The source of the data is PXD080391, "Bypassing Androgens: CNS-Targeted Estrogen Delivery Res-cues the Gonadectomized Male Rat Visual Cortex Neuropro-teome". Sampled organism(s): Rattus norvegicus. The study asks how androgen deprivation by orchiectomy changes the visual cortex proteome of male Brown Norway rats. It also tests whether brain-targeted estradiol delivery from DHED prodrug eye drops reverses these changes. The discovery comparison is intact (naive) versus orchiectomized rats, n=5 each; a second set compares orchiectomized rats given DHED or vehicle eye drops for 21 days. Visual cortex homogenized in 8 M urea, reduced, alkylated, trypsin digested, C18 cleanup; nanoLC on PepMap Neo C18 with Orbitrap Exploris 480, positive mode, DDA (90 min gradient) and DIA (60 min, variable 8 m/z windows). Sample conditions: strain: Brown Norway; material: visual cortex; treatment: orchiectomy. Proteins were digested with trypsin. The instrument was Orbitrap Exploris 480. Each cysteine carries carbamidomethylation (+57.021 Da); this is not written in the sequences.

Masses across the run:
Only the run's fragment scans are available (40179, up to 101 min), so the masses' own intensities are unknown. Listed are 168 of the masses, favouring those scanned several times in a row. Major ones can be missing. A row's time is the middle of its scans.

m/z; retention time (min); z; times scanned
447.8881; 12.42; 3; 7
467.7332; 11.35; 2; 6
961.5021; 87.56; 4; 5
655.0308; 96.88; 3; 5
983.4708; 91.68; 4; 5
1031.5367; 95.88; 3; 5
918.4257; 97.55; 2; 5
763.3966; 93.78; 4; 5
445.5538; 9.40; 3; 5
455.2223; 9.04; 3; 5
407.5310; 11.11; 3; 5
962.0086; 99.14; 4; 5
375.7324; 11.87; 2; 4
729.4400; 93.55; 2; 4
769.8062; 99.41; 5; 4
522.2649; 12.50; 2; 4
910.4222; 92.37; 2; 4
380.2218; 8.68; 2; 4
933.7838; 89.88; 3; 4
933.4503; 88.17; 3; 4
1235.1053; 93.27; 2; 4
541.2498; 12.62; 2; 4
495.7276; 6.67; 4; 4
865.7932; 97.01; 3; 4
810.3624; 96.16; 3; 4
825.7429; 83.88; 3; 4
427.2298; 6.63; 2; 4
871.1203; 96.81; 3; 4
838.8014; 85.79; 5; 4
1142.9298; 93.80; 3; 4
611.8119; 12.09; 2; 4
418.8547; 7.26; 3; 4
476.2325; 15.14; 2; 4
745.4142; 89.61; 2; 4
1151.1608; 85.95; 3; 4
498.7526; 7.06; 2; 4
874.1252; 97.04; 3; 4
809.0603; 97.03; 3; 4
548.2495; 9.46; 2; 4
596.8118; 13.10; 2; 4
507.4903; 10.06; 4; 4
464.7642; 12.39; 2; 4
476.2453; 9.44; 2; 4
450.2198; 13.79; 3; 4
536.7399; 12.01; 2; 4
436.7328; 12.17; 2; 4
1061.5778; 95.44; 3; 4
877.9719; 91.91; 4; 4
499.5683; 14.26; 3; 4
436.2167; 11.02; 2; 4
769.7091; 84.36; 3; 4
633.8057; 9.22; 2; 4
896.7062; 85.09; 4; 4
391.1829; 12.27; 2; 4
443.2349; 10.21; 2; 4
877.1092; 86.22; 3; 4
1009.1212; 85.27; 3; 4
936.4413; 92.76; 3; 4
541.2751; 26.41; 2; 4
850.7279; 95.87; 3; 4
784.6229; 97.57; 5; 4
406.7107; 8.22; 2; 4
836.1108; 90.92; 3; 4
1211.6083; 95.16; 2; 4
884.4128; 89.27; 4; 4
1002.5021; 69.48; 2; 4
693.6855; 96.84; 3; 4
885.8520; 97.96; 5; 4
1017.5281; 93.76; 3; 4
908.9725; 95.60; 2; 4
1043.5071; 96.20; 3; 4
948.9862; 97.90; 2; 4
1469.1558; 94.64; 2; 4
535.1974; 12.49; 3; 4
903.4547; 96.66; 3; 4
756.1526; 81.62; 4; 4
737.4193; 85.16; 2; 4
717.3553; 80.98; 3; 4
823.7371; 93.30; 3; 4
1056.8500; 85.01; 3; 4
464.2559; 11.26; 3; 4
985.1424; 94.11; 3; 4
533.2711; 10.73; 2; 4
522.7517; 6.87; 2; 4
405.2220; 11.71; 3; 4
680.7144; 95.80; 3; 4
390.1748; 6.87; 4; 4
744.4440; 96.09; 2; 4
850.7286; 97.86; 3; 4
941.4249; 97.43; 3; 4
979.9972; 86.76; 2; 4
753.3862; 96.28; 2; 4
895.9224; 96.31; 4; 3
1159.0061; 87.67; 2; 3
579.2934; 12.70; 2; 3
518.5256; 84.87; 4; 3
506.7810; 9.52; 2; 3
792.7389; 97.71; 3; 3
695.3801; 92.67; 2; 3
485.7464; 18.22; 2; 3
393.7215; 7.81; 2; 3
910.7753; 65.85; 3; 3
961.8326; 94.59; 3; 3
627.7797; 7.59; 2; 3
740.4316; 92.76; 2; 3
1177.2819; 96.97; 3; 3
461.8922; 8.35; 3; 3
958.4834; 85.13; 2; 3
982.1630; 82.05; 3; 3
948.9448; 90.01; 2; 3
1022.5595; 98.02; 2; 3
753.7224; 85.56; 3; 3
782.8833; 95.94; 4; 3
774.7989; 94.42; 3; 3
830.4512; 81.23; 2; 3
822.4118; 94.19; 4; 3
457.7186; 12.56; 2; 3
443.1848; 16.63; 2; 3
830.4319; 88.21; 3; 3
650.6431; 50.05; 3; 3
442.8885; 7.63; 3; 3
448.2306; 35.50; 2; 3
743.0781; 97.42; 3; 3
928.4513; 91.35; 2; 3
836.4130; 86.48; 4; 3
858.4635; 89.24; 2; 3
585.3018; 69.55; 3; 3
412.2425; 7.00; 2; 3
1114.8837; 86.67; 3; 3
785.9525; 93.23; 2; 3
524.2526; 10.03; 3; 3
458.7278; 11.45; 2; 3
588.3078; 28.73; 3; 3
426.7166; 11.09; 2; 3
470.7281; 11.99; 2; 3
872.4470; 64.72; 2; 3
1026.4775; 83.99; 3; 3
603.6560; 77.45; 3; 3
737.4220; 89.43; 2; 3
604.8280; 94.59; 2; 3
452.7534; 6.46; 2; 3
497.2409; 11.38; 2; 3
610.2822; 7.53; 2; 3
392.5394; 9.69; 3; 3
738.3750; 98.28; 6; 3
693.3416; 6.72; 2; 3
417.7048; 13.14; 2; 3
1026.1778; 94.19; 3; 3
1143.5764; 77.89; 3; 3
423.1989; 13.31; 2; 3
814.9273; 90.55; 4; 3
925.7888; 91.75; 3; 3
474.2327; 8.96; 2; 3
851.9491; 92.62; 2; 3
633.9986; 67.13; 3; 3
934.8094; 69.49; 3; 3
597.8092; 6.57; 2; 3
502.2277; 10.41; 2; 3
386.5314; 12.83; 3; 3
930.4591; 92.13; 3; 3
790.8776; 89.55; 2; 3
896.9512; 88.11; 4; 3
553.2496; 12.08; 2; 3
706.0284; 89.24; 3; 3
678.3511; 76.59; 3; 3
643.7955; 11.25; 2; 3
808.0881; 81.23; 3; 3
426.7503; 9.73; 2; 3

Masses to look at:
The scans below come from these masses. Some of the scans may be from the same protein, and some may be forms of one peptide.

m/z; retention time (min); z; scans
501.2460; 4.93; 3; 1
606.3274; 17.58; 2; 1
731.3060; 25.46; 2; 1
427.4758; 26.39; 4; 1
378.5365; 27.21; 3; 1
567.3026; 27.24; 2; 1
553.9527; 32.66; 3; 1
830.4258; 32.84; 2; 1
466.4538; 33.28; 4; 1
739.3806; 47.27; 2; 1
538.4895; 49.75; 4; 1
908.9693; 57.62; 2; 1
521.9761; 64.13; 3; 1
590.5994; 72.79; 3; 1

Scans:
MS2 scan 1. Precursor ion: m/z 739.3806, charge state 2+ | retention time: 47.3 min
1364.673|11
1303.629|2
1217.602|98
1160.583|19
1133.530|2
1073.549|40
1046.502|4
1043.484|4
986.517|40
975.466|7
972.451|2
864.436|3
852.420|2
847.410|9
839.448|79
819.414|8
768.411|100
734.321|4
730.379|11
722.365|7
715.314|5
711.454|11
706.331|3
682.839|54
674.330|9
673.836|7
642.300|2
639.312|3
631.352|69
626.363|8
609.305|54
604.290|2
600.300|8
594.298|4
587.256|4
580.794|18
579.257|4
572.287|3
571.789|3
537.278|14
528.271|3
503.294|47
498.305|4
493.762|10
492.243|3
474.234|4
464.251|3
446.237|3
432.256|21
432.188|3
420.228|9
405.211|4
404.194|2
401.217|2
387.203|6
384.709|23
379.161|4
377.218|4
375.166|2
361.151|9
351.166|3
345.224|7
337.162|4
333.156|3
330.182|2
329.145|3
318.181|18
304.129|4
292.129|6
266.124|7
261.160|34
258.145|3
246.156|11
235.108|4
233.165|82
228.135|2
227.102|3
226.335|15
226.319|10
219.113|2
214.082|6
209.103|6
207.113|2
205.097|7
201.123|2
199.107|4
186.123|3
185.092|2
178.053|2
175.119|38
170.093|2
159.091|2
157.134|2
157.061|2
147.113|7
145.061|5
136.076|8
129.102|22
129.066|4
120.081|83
Plausible peptides:
#1 LFGSSFAHQASVAR, probability 0.99
Protein: Tripeptidyl-peptidase 1 (Tpp1, Q9EQV6)
Assigned peaks: y7+ at 768.411, y12+ at 1217.602, F immonium at 120.081, a2+ at 233.165, y8+ at 839.448, y6+ at 631.352, y13++ at 682.839, y12++ at 609.305, y5+ at 503.294, y9+ at 986.517, y10+ at 1073.549, y1+ at 175.119, b2+ at 261.160, y7++ at 384.709, y4+ at 432.256, y11+ at 1160.583, b3+ at 318.181, y11++ at 580.794, y10++ at 537.278, precursor-H2O++ at 730.379, y2+ at 246.156, y13+ at 1364.673, y9++ at 493.762, y13-NH3++ at 674.330, b8+ at 847.410, y8++ at 420.228, a8+ at 819.414, y12-H2O++ at 600.300, y3+ at 345.224, int FG at 205.097, b9+ at 975.466, int HQ at 266.124, y13-H2O++ at 673.836, int FGS at 292.129, int AH at 209.103, b4-H2O+ at 387.203, int GS at 145.061, int SF at 235.108, int AHQ at 337.162, a4+ at 377.218, b10+ at 1046.502, b5-H2O+ at 474.234, int FGSS at 379.161, b4+ at 405.211, b5+ at 492.243, y11-H2O++ isotope at 572.287, a5+ at 464.251, y11-H2O++ at 571.789, y10-H2O++ at 528.271, b6+ at 639.312, int ASV at 258.145, int SF-CO at 207.113, b11+ at 1133.530, int FA at 219.113

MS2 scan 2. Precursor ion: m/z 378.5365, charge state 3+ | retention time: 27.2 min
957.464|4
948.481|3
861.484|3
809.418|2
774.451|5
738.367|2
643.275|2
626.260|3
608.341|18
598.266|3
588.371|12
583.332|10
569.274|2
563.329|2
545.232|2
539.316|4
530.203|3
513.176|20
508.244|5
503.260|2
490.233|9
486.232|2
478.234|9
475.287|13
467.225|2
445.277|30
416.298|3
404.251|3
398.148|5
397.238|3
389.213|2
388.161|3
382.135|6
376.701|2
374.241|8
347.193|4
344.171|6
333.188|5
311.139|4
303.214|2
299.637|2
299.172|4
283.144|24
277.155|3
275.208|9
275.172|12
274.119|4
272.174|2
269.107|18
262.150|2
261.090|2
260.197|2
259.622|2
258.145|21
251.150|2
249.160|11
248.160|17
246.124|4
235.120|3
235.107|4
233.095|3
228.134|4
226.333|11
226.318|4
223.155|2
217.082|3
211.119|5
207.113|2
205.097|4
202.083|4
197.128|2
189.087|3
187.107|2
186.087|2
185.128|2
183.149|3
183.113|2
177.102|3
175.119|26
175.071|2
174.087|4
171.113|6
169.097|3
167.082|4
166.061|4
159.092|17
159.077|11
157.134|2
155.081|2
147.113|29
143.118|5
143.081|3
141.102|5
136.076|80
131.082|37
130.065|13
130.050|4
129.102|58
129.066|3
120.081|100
Plausible peptides:
#1 SANSWLAEKK, probability 0.99
Protein: SBF1/SBF2 domain-containing protein (6430548M08Rikl, A6IZL7)
Assigned peaks: y1-H2O+ at 129.102, a2+ at 131.082, y1+ at 147.113, W immonium at 159.092, y4+ at 475.287, y5+ at 588.371, b2+ at 159.077, y2+ at 275.208, y6+ at 774.451, y3+ at 404.251, y7+ at 861.484
Probable co-eluting peptide: MHEDIEMTK, 3+, precursor 378.50. Ions: y2+ at 248.160, b2+ at 269.107, b3+ at 398.148, y4+ at 508.244, b4+ at 513.176, b5+ at 626.260

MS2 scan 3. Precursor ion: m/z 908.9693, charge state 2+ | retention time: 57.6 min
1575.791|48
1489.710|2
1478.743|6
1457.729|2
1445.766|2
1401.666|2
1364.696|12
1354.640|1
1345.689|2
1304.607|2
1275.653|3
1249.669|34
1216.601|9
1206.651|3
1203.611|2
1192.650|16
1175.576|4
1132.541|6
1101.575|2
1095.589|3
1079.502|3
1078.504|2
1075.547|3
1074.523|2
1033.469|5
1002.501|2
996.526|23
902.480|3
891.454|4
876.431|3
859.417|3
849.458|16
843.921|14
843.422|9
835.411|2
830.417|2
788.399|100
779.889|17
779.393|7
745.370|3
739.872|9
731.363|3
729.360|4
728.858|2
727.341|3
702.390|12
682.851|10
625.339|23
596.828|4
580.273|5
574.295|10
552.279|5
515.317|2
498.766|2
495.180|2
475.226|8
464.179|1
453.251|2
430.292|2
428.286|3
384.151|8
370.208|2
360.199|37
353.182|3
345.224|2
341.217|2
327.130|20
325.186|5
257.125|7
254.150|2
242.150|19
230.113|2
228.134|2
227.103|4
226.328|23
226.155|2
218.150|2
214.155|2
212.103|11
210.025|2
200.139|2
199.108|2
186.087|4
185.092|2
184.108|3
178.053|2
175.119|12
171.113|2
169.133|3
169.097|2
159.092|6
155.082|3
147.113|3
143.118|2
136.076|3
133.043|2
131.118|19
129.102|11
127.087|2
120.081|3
Plausible peptides:
#1 IQPNDGPVFFKVDGQR, probability 0.99
Protein: CB1 cannabinoid receptor-interacting protein 1 (Cnrip1, Q5M7A7)
Assigned peaks: y14++ at 788.399, y14+ at 1575.791, y3+ at 360.199, y11+ at 1249.669, y8+ at 996.526, y11++ at 625.339, int PND at 327.130, b2+ at 242.150, y14-NH3++ at 779.889, y7+ at 849.458, y10+ at 1192.650, y15-NH3++ at 843.921, y12+ at 1364.696, y1+ at 175.119, y6+ at 702.390, int PN at 212.103, y5+ at 574.295, y12++ at 682.851, y15-H2O++ at 843.422, y13++ at 739.872, y4+ at 475.226, int PNDG at 384.151, y14-H2O++ at 779.393, y13+ at 1478.743, int PNDGPV at 580.273, int GQ at 186.087, y10++ at 596.828, F immonium at 120.081, y9+ at 1095.589, y13-NH3++ at 731.363, int GP at 155.082, int PN-CO at 184.108, a2+ at 214.155, int GPV at 254.150, y8++ at 498.766, int GP-CO at 127.087

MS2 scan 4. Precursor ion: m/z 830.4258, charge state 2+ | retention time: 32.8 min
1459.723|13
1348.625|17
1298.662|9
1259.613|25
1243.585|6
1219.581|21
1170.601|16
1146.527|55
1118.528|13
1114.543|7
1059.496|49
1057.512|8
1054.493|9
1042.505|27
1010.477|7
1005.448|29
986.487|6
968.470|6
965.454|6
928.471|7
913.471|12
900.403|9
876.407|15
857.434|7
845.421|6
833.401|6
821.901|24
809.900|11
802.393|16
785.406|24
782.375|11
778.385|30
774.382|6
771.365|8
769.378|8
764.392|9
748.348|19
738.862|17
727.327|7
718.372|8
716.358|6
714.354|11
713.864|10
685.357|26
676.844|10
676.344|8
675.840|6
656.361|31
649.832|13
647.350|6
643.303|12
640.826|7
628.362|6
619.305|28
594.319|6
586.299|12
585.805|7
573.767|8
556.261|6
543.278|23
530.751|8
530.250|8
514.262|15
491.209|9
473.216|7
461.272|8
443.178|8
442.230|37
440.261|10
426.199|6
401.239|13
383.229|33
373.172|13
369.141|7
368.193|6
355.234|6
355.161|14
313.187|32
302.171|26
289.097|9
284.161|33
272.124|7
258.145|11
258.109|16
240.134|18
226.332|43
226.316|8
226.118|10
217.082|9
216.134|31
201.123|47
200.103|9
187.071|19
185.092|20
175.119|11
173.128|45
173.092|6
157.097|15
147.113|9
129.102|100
Plausible peptides:
#1 TVTVISPEDEQKGEK, probability 0.99
Protein: SBF1/SBF2 domain-containing protein (6430548M08Rikl, A6IZL7)
Assigned peaks: y1-H2O+ at 129.102, y10+ at 1146.527, y9+ at 1059.496, b2+ at 201.123, a2+ at 173.128, b3-H2O+ at 284.161, b4-H2O+ at 383.229, b3+ at 302.171, y11+ at 1259.613, b4+ at 401.239, y13+ at 1459.723, y2-H2O+ at 258.145, y1+ at 147.113, y6+ at 718.372, y10++ at 573.767, y9++ isotope at 530.751, y9++ at 530.250, y4+ at 461.272, y8-NH3++ at 473.216, int PEDEQK at 727.327, y7+ at 833.401

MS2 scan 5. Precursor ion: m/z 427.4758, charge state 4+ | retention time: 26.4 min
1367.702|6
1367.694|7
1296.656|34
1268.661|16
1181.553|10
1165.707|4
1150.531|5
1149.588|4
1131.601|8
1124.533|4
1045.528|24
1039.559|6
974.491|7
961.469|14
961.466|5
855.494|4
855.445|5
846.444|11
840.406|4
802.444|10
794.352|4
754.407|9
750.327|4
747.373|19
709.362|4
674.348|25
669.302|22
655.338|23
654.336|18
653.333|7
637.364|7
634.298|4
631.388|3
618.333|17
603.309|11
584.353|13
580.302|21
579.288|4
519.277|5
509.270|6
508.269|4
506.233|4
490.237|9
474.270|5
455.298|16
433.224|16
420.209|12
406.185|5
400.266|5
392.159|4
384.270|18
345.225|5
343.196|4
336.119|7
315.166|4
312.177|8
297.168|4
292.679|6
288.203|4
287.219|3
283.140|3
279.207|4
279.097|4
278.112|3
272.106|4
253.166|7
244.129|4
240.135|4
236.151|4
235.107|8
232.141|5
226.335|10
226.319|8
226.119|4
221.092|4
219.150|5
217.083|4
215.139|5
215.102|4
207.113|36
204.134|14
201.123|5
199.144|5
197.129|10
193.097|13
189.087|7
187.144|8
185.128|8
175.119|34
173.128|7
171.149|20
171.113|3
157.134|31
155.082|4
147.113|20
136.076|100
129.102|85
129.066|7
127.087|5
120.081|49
Plausible peptides:
#1 KALAAAGYDVEKNNSR, probability 0.99
Protein: Histone H1.4 (H1-4, P15865) (or a close relative)
Assigned peaks: Y immonium at 136.076, y1+ at 175.119, y6+ at 747.373, y5+ at 618.333, b5+ at 455.298, y8+ at 961.469, y7+ at 846.444, y10+ at 1181.553, y4+ at 490.237, int GYD at 336.119, b5-H2O++ at 219.150, y9+ at 1124.533
Probable co-eluting peptide: AYAGDKAEEIGR, 3+, precursor 427.21. Ions: y2+ at 232.141, b2+ at 235.107, y3+ at 345.225, y4+ at 474.270, y5+ at 603.309, y6+ at 674.348, y7+ at 802.444, y9+ at 974.491, y10+ at 1045.528

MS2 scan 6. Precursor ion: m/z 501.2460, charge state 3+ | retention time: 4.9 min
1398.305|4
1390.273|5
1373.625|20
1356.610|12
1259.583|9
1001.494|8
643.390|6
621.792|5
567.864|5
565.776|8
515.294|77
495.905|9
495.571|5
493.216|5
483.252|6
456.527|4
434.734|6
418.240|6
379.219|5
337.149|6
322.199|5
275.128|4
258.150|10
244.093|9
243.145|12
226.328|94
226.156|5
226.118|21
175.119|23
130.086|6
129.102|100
Plausible peptides:
#1 KNEEDENKPKDR, probability 0.99
Protein: SBF1/SBF2 domain-containing protein (6430548M08Rikl, A6IZL7)
Assigned peaks: y4+ at 515.294, y1+ at 175.119, b2-NH3+ at 226.118, y11+ at 1373.625, y11-NH3+ at 1356.610, b2+ at 243.145, y4++ at 258.150, precursor-NH3+++ isotope at 495.905, int NE at 244.093, y10+ at 1259.583, y8+ at 1001.494, y9++ at 565.776, y3+ at 418.240, y7-H2O++ at 434.734, y5+ at 643.390, precursor-NH3+++ at 495.571, y6++ at 379.219, int KP at 226.156, y5++ at 322.199

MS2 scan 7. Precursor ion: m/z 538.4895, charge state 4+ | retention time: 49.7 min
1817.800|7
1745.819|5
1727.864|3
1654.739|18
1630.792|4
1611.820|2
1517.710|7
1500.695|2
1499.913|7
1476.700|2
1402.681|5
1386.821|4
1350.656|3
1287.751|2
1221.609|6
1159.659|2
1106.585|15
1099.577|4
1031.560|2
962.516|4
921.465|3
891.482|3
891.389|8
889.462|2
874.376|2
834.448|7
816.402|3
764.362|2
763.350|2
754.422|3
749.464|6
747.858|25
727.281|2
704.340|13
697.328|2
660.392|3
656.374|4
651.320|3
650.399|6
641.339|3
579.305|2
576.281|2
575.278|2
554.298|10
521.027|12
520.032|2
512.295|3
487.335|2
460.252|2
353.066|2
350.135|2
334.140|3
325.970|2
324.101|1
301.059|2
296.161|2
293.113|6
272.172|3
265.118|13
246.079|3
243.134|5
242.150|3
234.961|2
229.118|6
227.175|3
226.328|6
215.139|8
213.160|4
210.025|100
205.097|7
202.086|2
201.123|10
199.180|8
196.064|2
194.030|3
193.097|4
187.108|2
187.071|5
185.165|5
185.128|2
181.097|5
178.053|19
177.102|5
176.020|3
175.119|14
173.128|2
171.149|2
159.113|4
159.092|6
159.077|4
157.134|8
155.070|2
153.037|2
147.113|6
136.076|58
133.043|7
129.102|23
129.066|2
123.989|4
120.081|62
Plausible peptides:
#1 FGEYCSGEDGKGREWFAR, probability 0.99
Protein: SBF1/SBF2 domain-containing protein (6430548M08Rikl, A6IZL7)
Assigned peaks: F immonium at 120.081, Y immonium at 136.076, y13++ at 747.858, y14+ at 1654.739, y9+ at 1106.585, y1+ at 175.119, y12++ at 704.340, b2+ at 205.097, C(cam) immonium at 133.043, y15+ at 1817.800, W immonium at 159.092, y10+ at 1221.609, a2+ at 177.102, y7+ at 921.465, b3+ at 334.140, y11+ at 1350.656, y4+ at 579.305, y8-H2O+ at 1031.560, y13-H2O+ at 1476.700, int GEY at 350.135
Probable co-eluting peptide: YEIDLDTSDHAHLEHISR, 4+, precursor 538.51. Ions: b2+ at 293.113, y4+ at 512.295, y5+ at 641.339, y6+ at 754.422, y7+ at 891.482, y8+ at 962.516, y9+ at 1099.577, y12+ at 1402.681, y13+ at 1517.710, y14+ at 1630.792, y15+ at 1745.819

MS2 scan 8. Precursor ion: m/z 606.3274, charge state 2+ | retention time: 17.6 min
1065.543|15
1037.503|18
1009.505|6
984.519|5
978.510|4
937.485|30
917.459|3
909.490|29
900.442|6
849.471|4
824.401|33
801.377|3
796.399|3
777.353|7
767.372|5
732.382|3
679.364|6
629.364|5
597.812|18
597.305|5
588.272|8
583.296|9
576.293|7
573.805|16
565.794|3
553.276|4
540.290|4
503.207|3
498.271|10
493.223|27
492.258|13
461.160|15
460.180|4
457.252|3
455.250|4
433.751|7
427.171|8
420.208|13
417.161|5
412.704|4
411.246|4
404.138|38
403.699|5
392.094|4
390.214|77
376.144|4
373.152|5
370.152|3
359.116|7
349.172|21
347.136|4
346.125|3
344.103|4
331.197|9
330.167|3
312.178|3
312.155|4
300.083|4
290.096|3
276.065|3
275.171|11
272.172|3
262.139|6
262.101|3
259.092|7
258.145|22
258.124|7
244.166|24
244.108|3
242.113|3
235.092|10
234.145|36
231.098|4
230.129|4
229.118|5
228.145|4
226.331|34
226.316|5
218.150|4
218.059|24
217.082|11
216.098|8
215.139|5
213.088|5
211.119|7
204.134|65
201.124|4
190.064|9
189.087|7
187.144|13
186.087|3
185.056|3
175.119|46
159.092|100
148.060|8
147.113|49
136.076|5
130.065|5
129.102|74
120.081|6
Plausible peptides:
#1 ARGPGGSPSGLQK, probability 0.99
Protein: Protein phosphatase 1 regulatory subunit 14A (Ppp1r14a, Q99MC0)
Assigned peaks: y1-H2O+ at 129.102, y1+ at 147.113, b10+ at 824.401, b11+ at 937.485, a11+ at 909.490, y2-NH3+ at 258.145, precursor-NH3++ at 597.812, b12+ at 1065.543, y2+ at 275.171, b7+ at 583.296, b2-NH3+ at 211.119, b9+ at 767.372, y11+ at 984.519, y6+ at 629.364, b10-H2O++ at 403.699, b10++ at 412.704, b2+ at 228.145, int GSP at 242.113

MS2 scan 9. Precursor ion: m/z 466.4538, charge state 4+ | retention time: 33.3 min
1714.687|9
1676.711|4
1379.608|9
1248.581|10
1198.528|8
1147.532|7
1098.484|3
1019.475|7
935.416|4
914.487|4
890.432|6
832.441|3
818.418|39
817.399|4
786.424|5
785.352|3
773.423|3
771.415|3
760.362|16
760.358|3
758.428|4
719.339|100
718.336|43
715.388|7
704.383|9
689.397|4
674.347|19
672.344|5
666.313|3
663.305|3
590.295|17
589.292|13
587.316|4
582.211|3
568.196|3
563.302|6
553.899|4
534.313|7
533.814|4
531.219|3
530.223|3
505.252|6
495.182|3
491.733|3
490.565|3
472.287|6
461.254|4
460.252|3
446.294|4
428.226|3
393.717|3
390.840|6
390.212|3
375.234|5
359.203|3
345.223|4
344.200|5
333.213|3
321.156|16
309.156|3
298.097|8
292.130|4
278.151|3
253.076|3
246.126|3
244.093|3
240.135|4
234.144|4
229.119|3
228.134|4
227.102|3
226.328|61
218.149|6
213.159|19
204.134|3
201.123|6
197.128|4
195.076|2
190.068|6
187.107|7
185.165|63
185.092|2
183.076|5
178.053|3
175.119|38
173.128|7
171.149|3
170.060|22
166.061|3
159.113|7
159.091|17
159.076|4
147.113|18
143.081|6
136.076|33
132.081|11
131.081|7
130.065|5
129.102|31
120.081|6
Plausible peptides:
#1 WCHMTQEERDDSLR, probability 0.90
Protein: SBF1/SBF2 domain-containing protein (6430548M08Rikl, A6IZL7)
Assigned peaks: y1+ at 175.119, W immonium at 159.091, y10+ at 1248.581, y11+ at 1379.608, y8+ at 1019.475, y9+ at 1147.532, y7+ at 890.432, y3+ at 375.234, y13+ at 1676.711

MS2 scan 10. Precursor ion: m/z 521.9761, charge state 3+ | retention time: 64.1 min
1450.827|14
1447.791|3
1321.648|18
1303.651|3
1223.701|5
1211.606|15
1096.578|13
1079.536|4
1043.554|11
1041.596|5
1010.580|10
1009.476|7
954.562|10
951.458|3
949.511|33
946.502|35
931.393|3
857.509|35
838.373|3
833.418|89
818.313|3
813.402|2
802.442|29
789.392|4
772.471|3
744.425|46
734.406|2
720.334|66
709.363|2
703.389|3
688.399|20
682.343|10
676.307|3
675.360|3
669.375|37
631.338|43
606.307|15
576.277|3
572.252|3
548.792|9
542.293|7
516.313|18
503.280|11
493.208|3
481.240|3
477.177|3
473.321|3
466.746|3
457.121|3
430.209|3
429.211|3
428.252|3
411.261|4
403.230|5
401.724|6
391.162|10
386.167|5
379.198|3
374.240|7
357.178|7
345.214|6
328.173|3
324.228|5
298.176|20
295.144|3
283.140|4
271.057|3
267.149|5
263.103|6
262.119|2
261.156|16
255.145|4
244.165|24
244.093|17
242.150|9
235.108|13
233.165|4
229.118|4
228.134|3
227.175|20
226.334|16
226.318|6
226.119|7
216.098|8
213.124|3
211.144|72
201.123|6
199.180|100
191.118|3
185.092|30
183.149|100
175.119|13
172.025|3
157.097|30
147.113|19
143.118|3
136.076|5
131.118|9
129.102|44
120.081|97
Plausible peptides:
#1 LLNGRPPLGFLNPR, probability 0.90
Protein: Tripeptidyl-peptidase 1 (Tpp1, Q9EQV6)
Assigned peaks: a2+ at 199.180, F immonium at 120.081, y12++ at 669.375, b2+ at 227.175, y13+ at 1450.827, y1+ at 175.119, y9+ at 1010.580, y11+ at 1223.701, y2-NH3+ at 255.145, int NGR at 328.173, y6+ at 703.389
Probable co-eluting peptide: SPLLDIVER, 2+, precursor 521.30. Ions: b2+ at 185.092, b3+ at 298.176, y3+ at 403.230, b4+ at 411.261, y4+ at 516.313, y5+ at 631.338, y6+ at 744.425, y7+ at 857.509, y8+ at 954.562

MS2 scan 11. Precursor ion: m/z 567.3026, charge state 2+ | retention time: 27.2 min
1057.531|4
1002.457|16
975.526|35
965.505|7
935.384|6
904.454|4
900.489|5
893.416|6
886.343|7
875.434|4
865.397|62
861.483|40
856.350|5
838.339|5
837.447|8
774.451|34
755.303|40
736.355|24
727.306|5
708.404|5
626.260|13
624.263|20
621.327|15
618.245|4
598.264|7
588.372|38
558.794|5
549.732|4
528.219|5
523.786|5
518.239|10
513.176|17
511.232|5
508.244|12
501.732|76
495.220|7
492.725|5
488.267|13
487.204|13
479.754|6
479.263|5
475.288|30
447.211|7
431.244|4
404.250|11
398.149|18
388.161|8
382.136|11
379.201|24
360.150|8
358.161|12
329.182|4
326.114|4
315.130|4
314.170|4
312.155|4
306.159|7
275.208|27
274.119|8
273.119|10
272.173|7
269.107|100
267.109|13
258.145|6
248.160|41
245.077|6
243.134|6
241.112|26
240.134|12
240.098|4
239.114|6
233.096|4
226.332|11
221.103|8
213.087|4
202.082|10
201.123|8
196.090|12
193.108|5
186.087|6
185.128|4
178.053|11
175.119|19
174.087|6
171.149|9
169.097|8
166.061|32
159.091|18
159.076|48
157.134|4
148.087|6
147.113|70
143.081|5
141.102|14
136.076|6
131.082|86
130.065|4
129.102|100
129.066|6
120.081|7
Same neutral mass as scan 2, in a different charge state and at about the same time. The peaks in common include scan 2's b2+, y1+, y2+, y3+, y4+, y5+, y6+ and y7+.
Plausible peptides:
#1 SANSWLAEKK, probability 0.99
Protein: SBF1/SBF2 domain-containing protein (6430548M08Rikl, A6IZL7)
Assigned peaks: y1-H2O+ at 129.102, a2+ at 131.082, y1+ at 147.113, b2+ at 159.076, y7+ at 861.483, y5+ at 588.372, y8+ at 975.526, y6+ at 774.451, y4+ at 475.288, y2+ at 275.208, W immonium at 159.091, y8++ at 488.267, y3+ at 404.250, b3+ at 273.119, b4+ at 360.150, int NSW at 388.161, y8-NH3++ at 479.754, y9++ at 523.786, precursor-NH3++ at 558.794, y8-H2O++ at 479.263, b5-H2O+ at 528.219, int LAE at 314.170, y7++ at 431.244, int AEK at 329.182
Probable co-eluting peptide: MHEDIEMTK, 2+, precursor 567.25. Ions: y2+ at 248.160, b2+ at 269.107, y3+ at 379.201, b3+ at 398.149, y4+ at 508.244, b4+ at 513.176, y5+ at 621.327, b5+ at 626.260, y6+ at 736.355, b6+ at 755.303, y7+ at 865.397, b7+ at 886.343, y8+ at 1002.457

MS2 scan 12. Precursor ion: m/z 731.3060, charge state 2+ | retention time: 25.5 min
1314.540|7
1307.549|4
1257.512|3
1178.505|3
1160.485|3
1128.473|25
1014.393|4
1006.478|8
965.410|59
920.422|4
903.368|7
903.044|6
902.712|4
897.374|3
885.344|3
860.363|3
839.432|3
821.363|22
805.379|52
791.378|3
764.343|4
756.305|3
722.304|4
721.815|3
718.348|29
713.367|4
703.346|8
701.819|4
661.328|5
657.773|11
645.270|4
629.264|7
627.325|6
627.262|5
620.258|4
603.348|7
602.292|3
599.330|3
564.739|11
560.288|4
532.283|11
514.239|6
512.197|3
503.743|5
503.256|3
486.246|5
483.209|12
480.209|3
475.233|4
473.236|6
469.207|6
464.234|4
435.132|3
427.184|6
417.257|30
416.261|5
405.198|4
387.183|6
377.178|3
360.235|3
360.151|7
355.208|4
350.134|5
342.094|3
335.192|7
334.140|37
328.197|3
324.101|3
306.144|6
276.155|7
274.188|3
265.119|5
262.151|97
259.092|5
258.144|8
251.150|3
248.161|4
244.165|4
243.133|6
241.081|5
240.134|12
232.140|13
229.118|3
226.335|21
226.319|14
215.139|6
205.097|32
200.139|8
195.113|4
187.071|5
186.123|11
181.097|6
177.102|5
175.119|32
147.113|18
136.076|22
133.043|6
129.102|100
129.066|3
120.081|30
Compared with scan 7, the neutral mass is about 689.33 Da lighter. The peaks in common include scan 7's b2+, b3+ and y1+. Shifted by that mass: scan 7's y7+ to 232.140 (y2+ here), y9+ to 417.257 (y4+ here), y10+ to 532.283 (y5+ here), y11+ to 661.328 (y6+ here), y14+ to 965.410 (y9+ here).
Plausible peptides:
#1 FGEYCSGEDGKGR, probability 0.99
Protein: SBF1/SBF2 domain-containing protein (6430548M08Rikl, A6IZL7)
Assigned peaks: y9+ at 965.410, y8+ at 805.379, b3+ at 334.140, b2+ at 205.097, y1+ at 175.119, F immonium at 120.081, y4+ at 417.257, y7+ at 718.348, y10+ at 1128.473, Y immonium at 136.076, y2+ at 232.140, y9++ at 483.209, y5+ at 532.283, y10++ at 564.739, y12++ at 657.773, int GK at 186.123, y12+ at 1314.540, y11++ at 629.264, C(cam) immonium at 133.043, a3+ at 306.144, int GE at 187.071, int GEY at 350.134, y6+ at 661.328, a2+ at 177.102, y11-H2O++ at 620.258, precursor-H2O++ at 722.304, int YC at 324.101, y11+ at 1257.512, y3+ at 360.235

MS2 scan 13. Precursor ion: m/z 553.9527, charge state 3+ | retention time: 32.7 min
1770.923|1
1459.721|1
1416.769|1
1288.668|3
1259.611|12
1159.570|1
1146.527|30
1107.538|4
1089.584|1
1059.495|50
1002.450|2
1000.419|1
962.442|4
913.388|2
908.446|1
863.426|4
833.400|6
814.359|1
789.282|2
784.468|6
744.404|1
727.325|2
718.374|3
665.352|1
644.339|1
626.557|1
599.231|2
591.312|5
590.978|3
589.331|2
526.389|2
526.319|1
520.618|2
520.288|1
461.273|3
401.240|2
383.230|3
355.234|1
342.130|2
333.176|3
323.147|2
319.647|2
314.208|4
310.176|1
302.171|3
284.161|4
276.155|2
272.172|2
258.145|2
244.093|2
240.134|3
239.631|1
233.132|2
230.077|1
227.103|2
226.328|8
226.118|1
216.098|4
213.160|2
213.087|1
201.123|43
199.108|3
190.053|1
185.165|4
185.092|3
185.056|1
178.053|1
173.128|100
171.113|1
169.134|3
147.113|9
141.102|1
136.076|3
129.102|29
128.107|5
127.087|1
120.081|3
The same neutral mass as scan 4, in a different charge state and at about the same time. Shared peaks include scan 4's y1+, y4+, y6+, y7+, y9+, y10+, y11+ and y13+.
Plausible peptides:
#1 TVTVISPEDEQKGEK, probability 0.99
Protein: SBF1/SBF2 domain-containing protein (6430548M08Rikl, A6IZL7)
Assigned peaks: a2+ at 173.128, y9+ at 1059.495, b2+ at 201.123, y10+ at 1146.527, y1-H2O+ at 129.102, y11+ at 1259.611, y1+ at 147.113, y7+ at 833.400, b3-H2O+ at 284.161, y8+ at 962.442, int TVI at 314.208, int VI-CO at 185.165, int SP at 185.092, b4-H2O+ at 383.230, y6+ at 718.374, y3+ at 333.176, b3+ at 302.171, y4+ at 461.273, int PE-CO at 199.108, int PE at 227.103, b4+ at 401.240, y2-H2O+ at 258.145, y5+ at 589.331, int PED at 342.130, int PEDEQK at 727.325, int VI at 213.160, int PEDEQ at 599.231, y2+ at 276.155, y13+ at 1459.721

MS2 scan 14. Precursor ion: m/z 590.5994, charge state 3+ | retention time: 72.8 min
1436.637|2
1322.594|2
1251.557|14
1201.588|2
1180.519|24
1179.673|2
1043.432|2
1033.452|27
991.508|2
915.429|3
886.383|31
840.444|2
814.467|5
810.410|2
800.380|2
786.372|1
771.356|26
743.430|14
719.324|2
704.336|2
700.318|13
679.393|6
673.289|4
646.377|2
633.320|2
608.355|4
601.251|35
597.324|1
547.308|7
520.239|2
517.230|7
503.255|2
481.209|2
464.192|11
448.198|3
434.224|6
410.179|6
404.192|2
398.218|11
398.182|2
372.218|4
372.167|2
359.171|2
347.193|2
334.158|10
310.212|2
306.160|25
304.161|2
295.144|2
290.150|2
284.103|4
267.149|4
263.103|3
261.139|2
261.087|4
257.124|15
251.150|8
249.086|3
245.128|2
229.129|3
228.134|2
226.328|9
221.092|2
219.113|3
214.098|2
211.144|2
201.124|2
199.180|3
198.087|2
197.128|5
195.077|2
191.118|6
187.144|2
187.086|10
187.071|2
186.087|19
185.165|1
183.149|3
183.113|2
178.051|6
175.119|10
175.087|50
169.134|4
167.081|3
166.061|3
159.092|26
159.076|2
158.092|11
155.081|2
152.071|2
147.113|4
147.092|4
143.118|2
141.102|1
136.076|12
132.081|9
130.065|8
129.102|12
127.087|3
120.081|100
Plausible peptides:
#1 FWNAAFFDAVHCER, probability 0.99
Protein: SBF1/SBF2 domain-containing protein (6430548M08Rikl, A6IZL7)
Assigned peaks: F immonium at 120.081, y4+ at 601.251, y7+ at 886.383, y8+ at 1033.452, W immonium at 159.092, y6+ at 771.356, a2+ at 306.160, y9+ at 1180.519, int NA at 186.087, int NAA at 257.124, y10+ at 1251.557, y5+ at 700.318, y3+ at 464.192, y1-NH3+ at 158.092, b2+ at 334.158, y1+ at 175.119, y8++ at 517.230, int AF-CO at 191.118, int FF-CO at 267.149, int AF at 219.113, b3+ at 448.198, int FD at 263.103, y11+ at 1322.594, y2+ at 304.161, int AFFD at 481.209, int NAAF at 404.192, int AAF at 290.150, int WNA at 372.167, int DA at 187.071, y12+ at 1436.637, b6-H2O+ at 719.324, int DA-CO at 159.076, int FF at 295.144

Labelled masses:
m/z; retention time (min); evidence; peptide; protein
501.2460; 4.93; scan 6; KNEEDENKPKDR; SBF1/SBF2 domain-containing protein (A6IZL7)
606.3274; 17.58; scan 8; ARGPGGSPSGLQK; Ppp1r14a
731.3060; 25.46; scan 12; FGEYCSGEDGKGR; SBF1/SBF2 domain-containing protein (A6IZL7)
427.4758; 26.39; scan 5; KALAAAGYDVEKNNSR; H1-4 (or a close relative)
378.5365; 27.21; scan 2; SANSWLAEKK; SBF1/SBF2 domain-containing protein (A6IZL7)
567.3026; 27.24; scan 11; SANSWLAEKK; SBF1/SBF2 domain-containing protein (A6IZL7)
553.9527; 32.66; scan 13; TVTVISPEDEQKGEK; SBF1/SBF2 domain-containing protein (A6IZL7)
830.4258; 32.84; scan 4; TVTVISPEDEQKGEK; SBF1/SBF2 domain-containing protein (A6IZL7)
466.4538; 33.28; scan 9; WCHMTQEERDDSLR; SBF1/SBF2 domain-containing protein (A6IZL7)
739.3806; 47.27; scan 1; LFGSSFAHQASVAR; Tpp1
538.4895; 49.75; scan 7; FGEYCSGEDGKGREWFAR; SBF1/SBF2 domain-containing protein (A6IZL7)
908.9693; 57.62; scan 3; IQPNDGPVFFKVDGQR; Cnrip1
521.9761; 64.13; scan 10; LLNGRPPLGFLNPR; Tpp1
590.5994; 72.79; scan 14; FWNAAFFDAVHCER; SBF1/SBF2 domain-containing protein (A6IZL7)

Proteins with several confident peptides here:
- Scans 1 and 10: 2 peptides of Tripeptidyl-peptidase 1 (Tpp1, Q9EQV6). These scans cover residues 246-259 and 493-506 of its 563 residues.
- Scans 2, 4, 6, 7, 9, 11, 12, 13 and 14: 7 peptides of SBF1/SBF2 domain-containing protein (6430548M08Rikl, A6IZL7). These scans cover residues 121-138, 215-224, 255-266, 270-284, 302-315 and 336-349 of its 407 residues.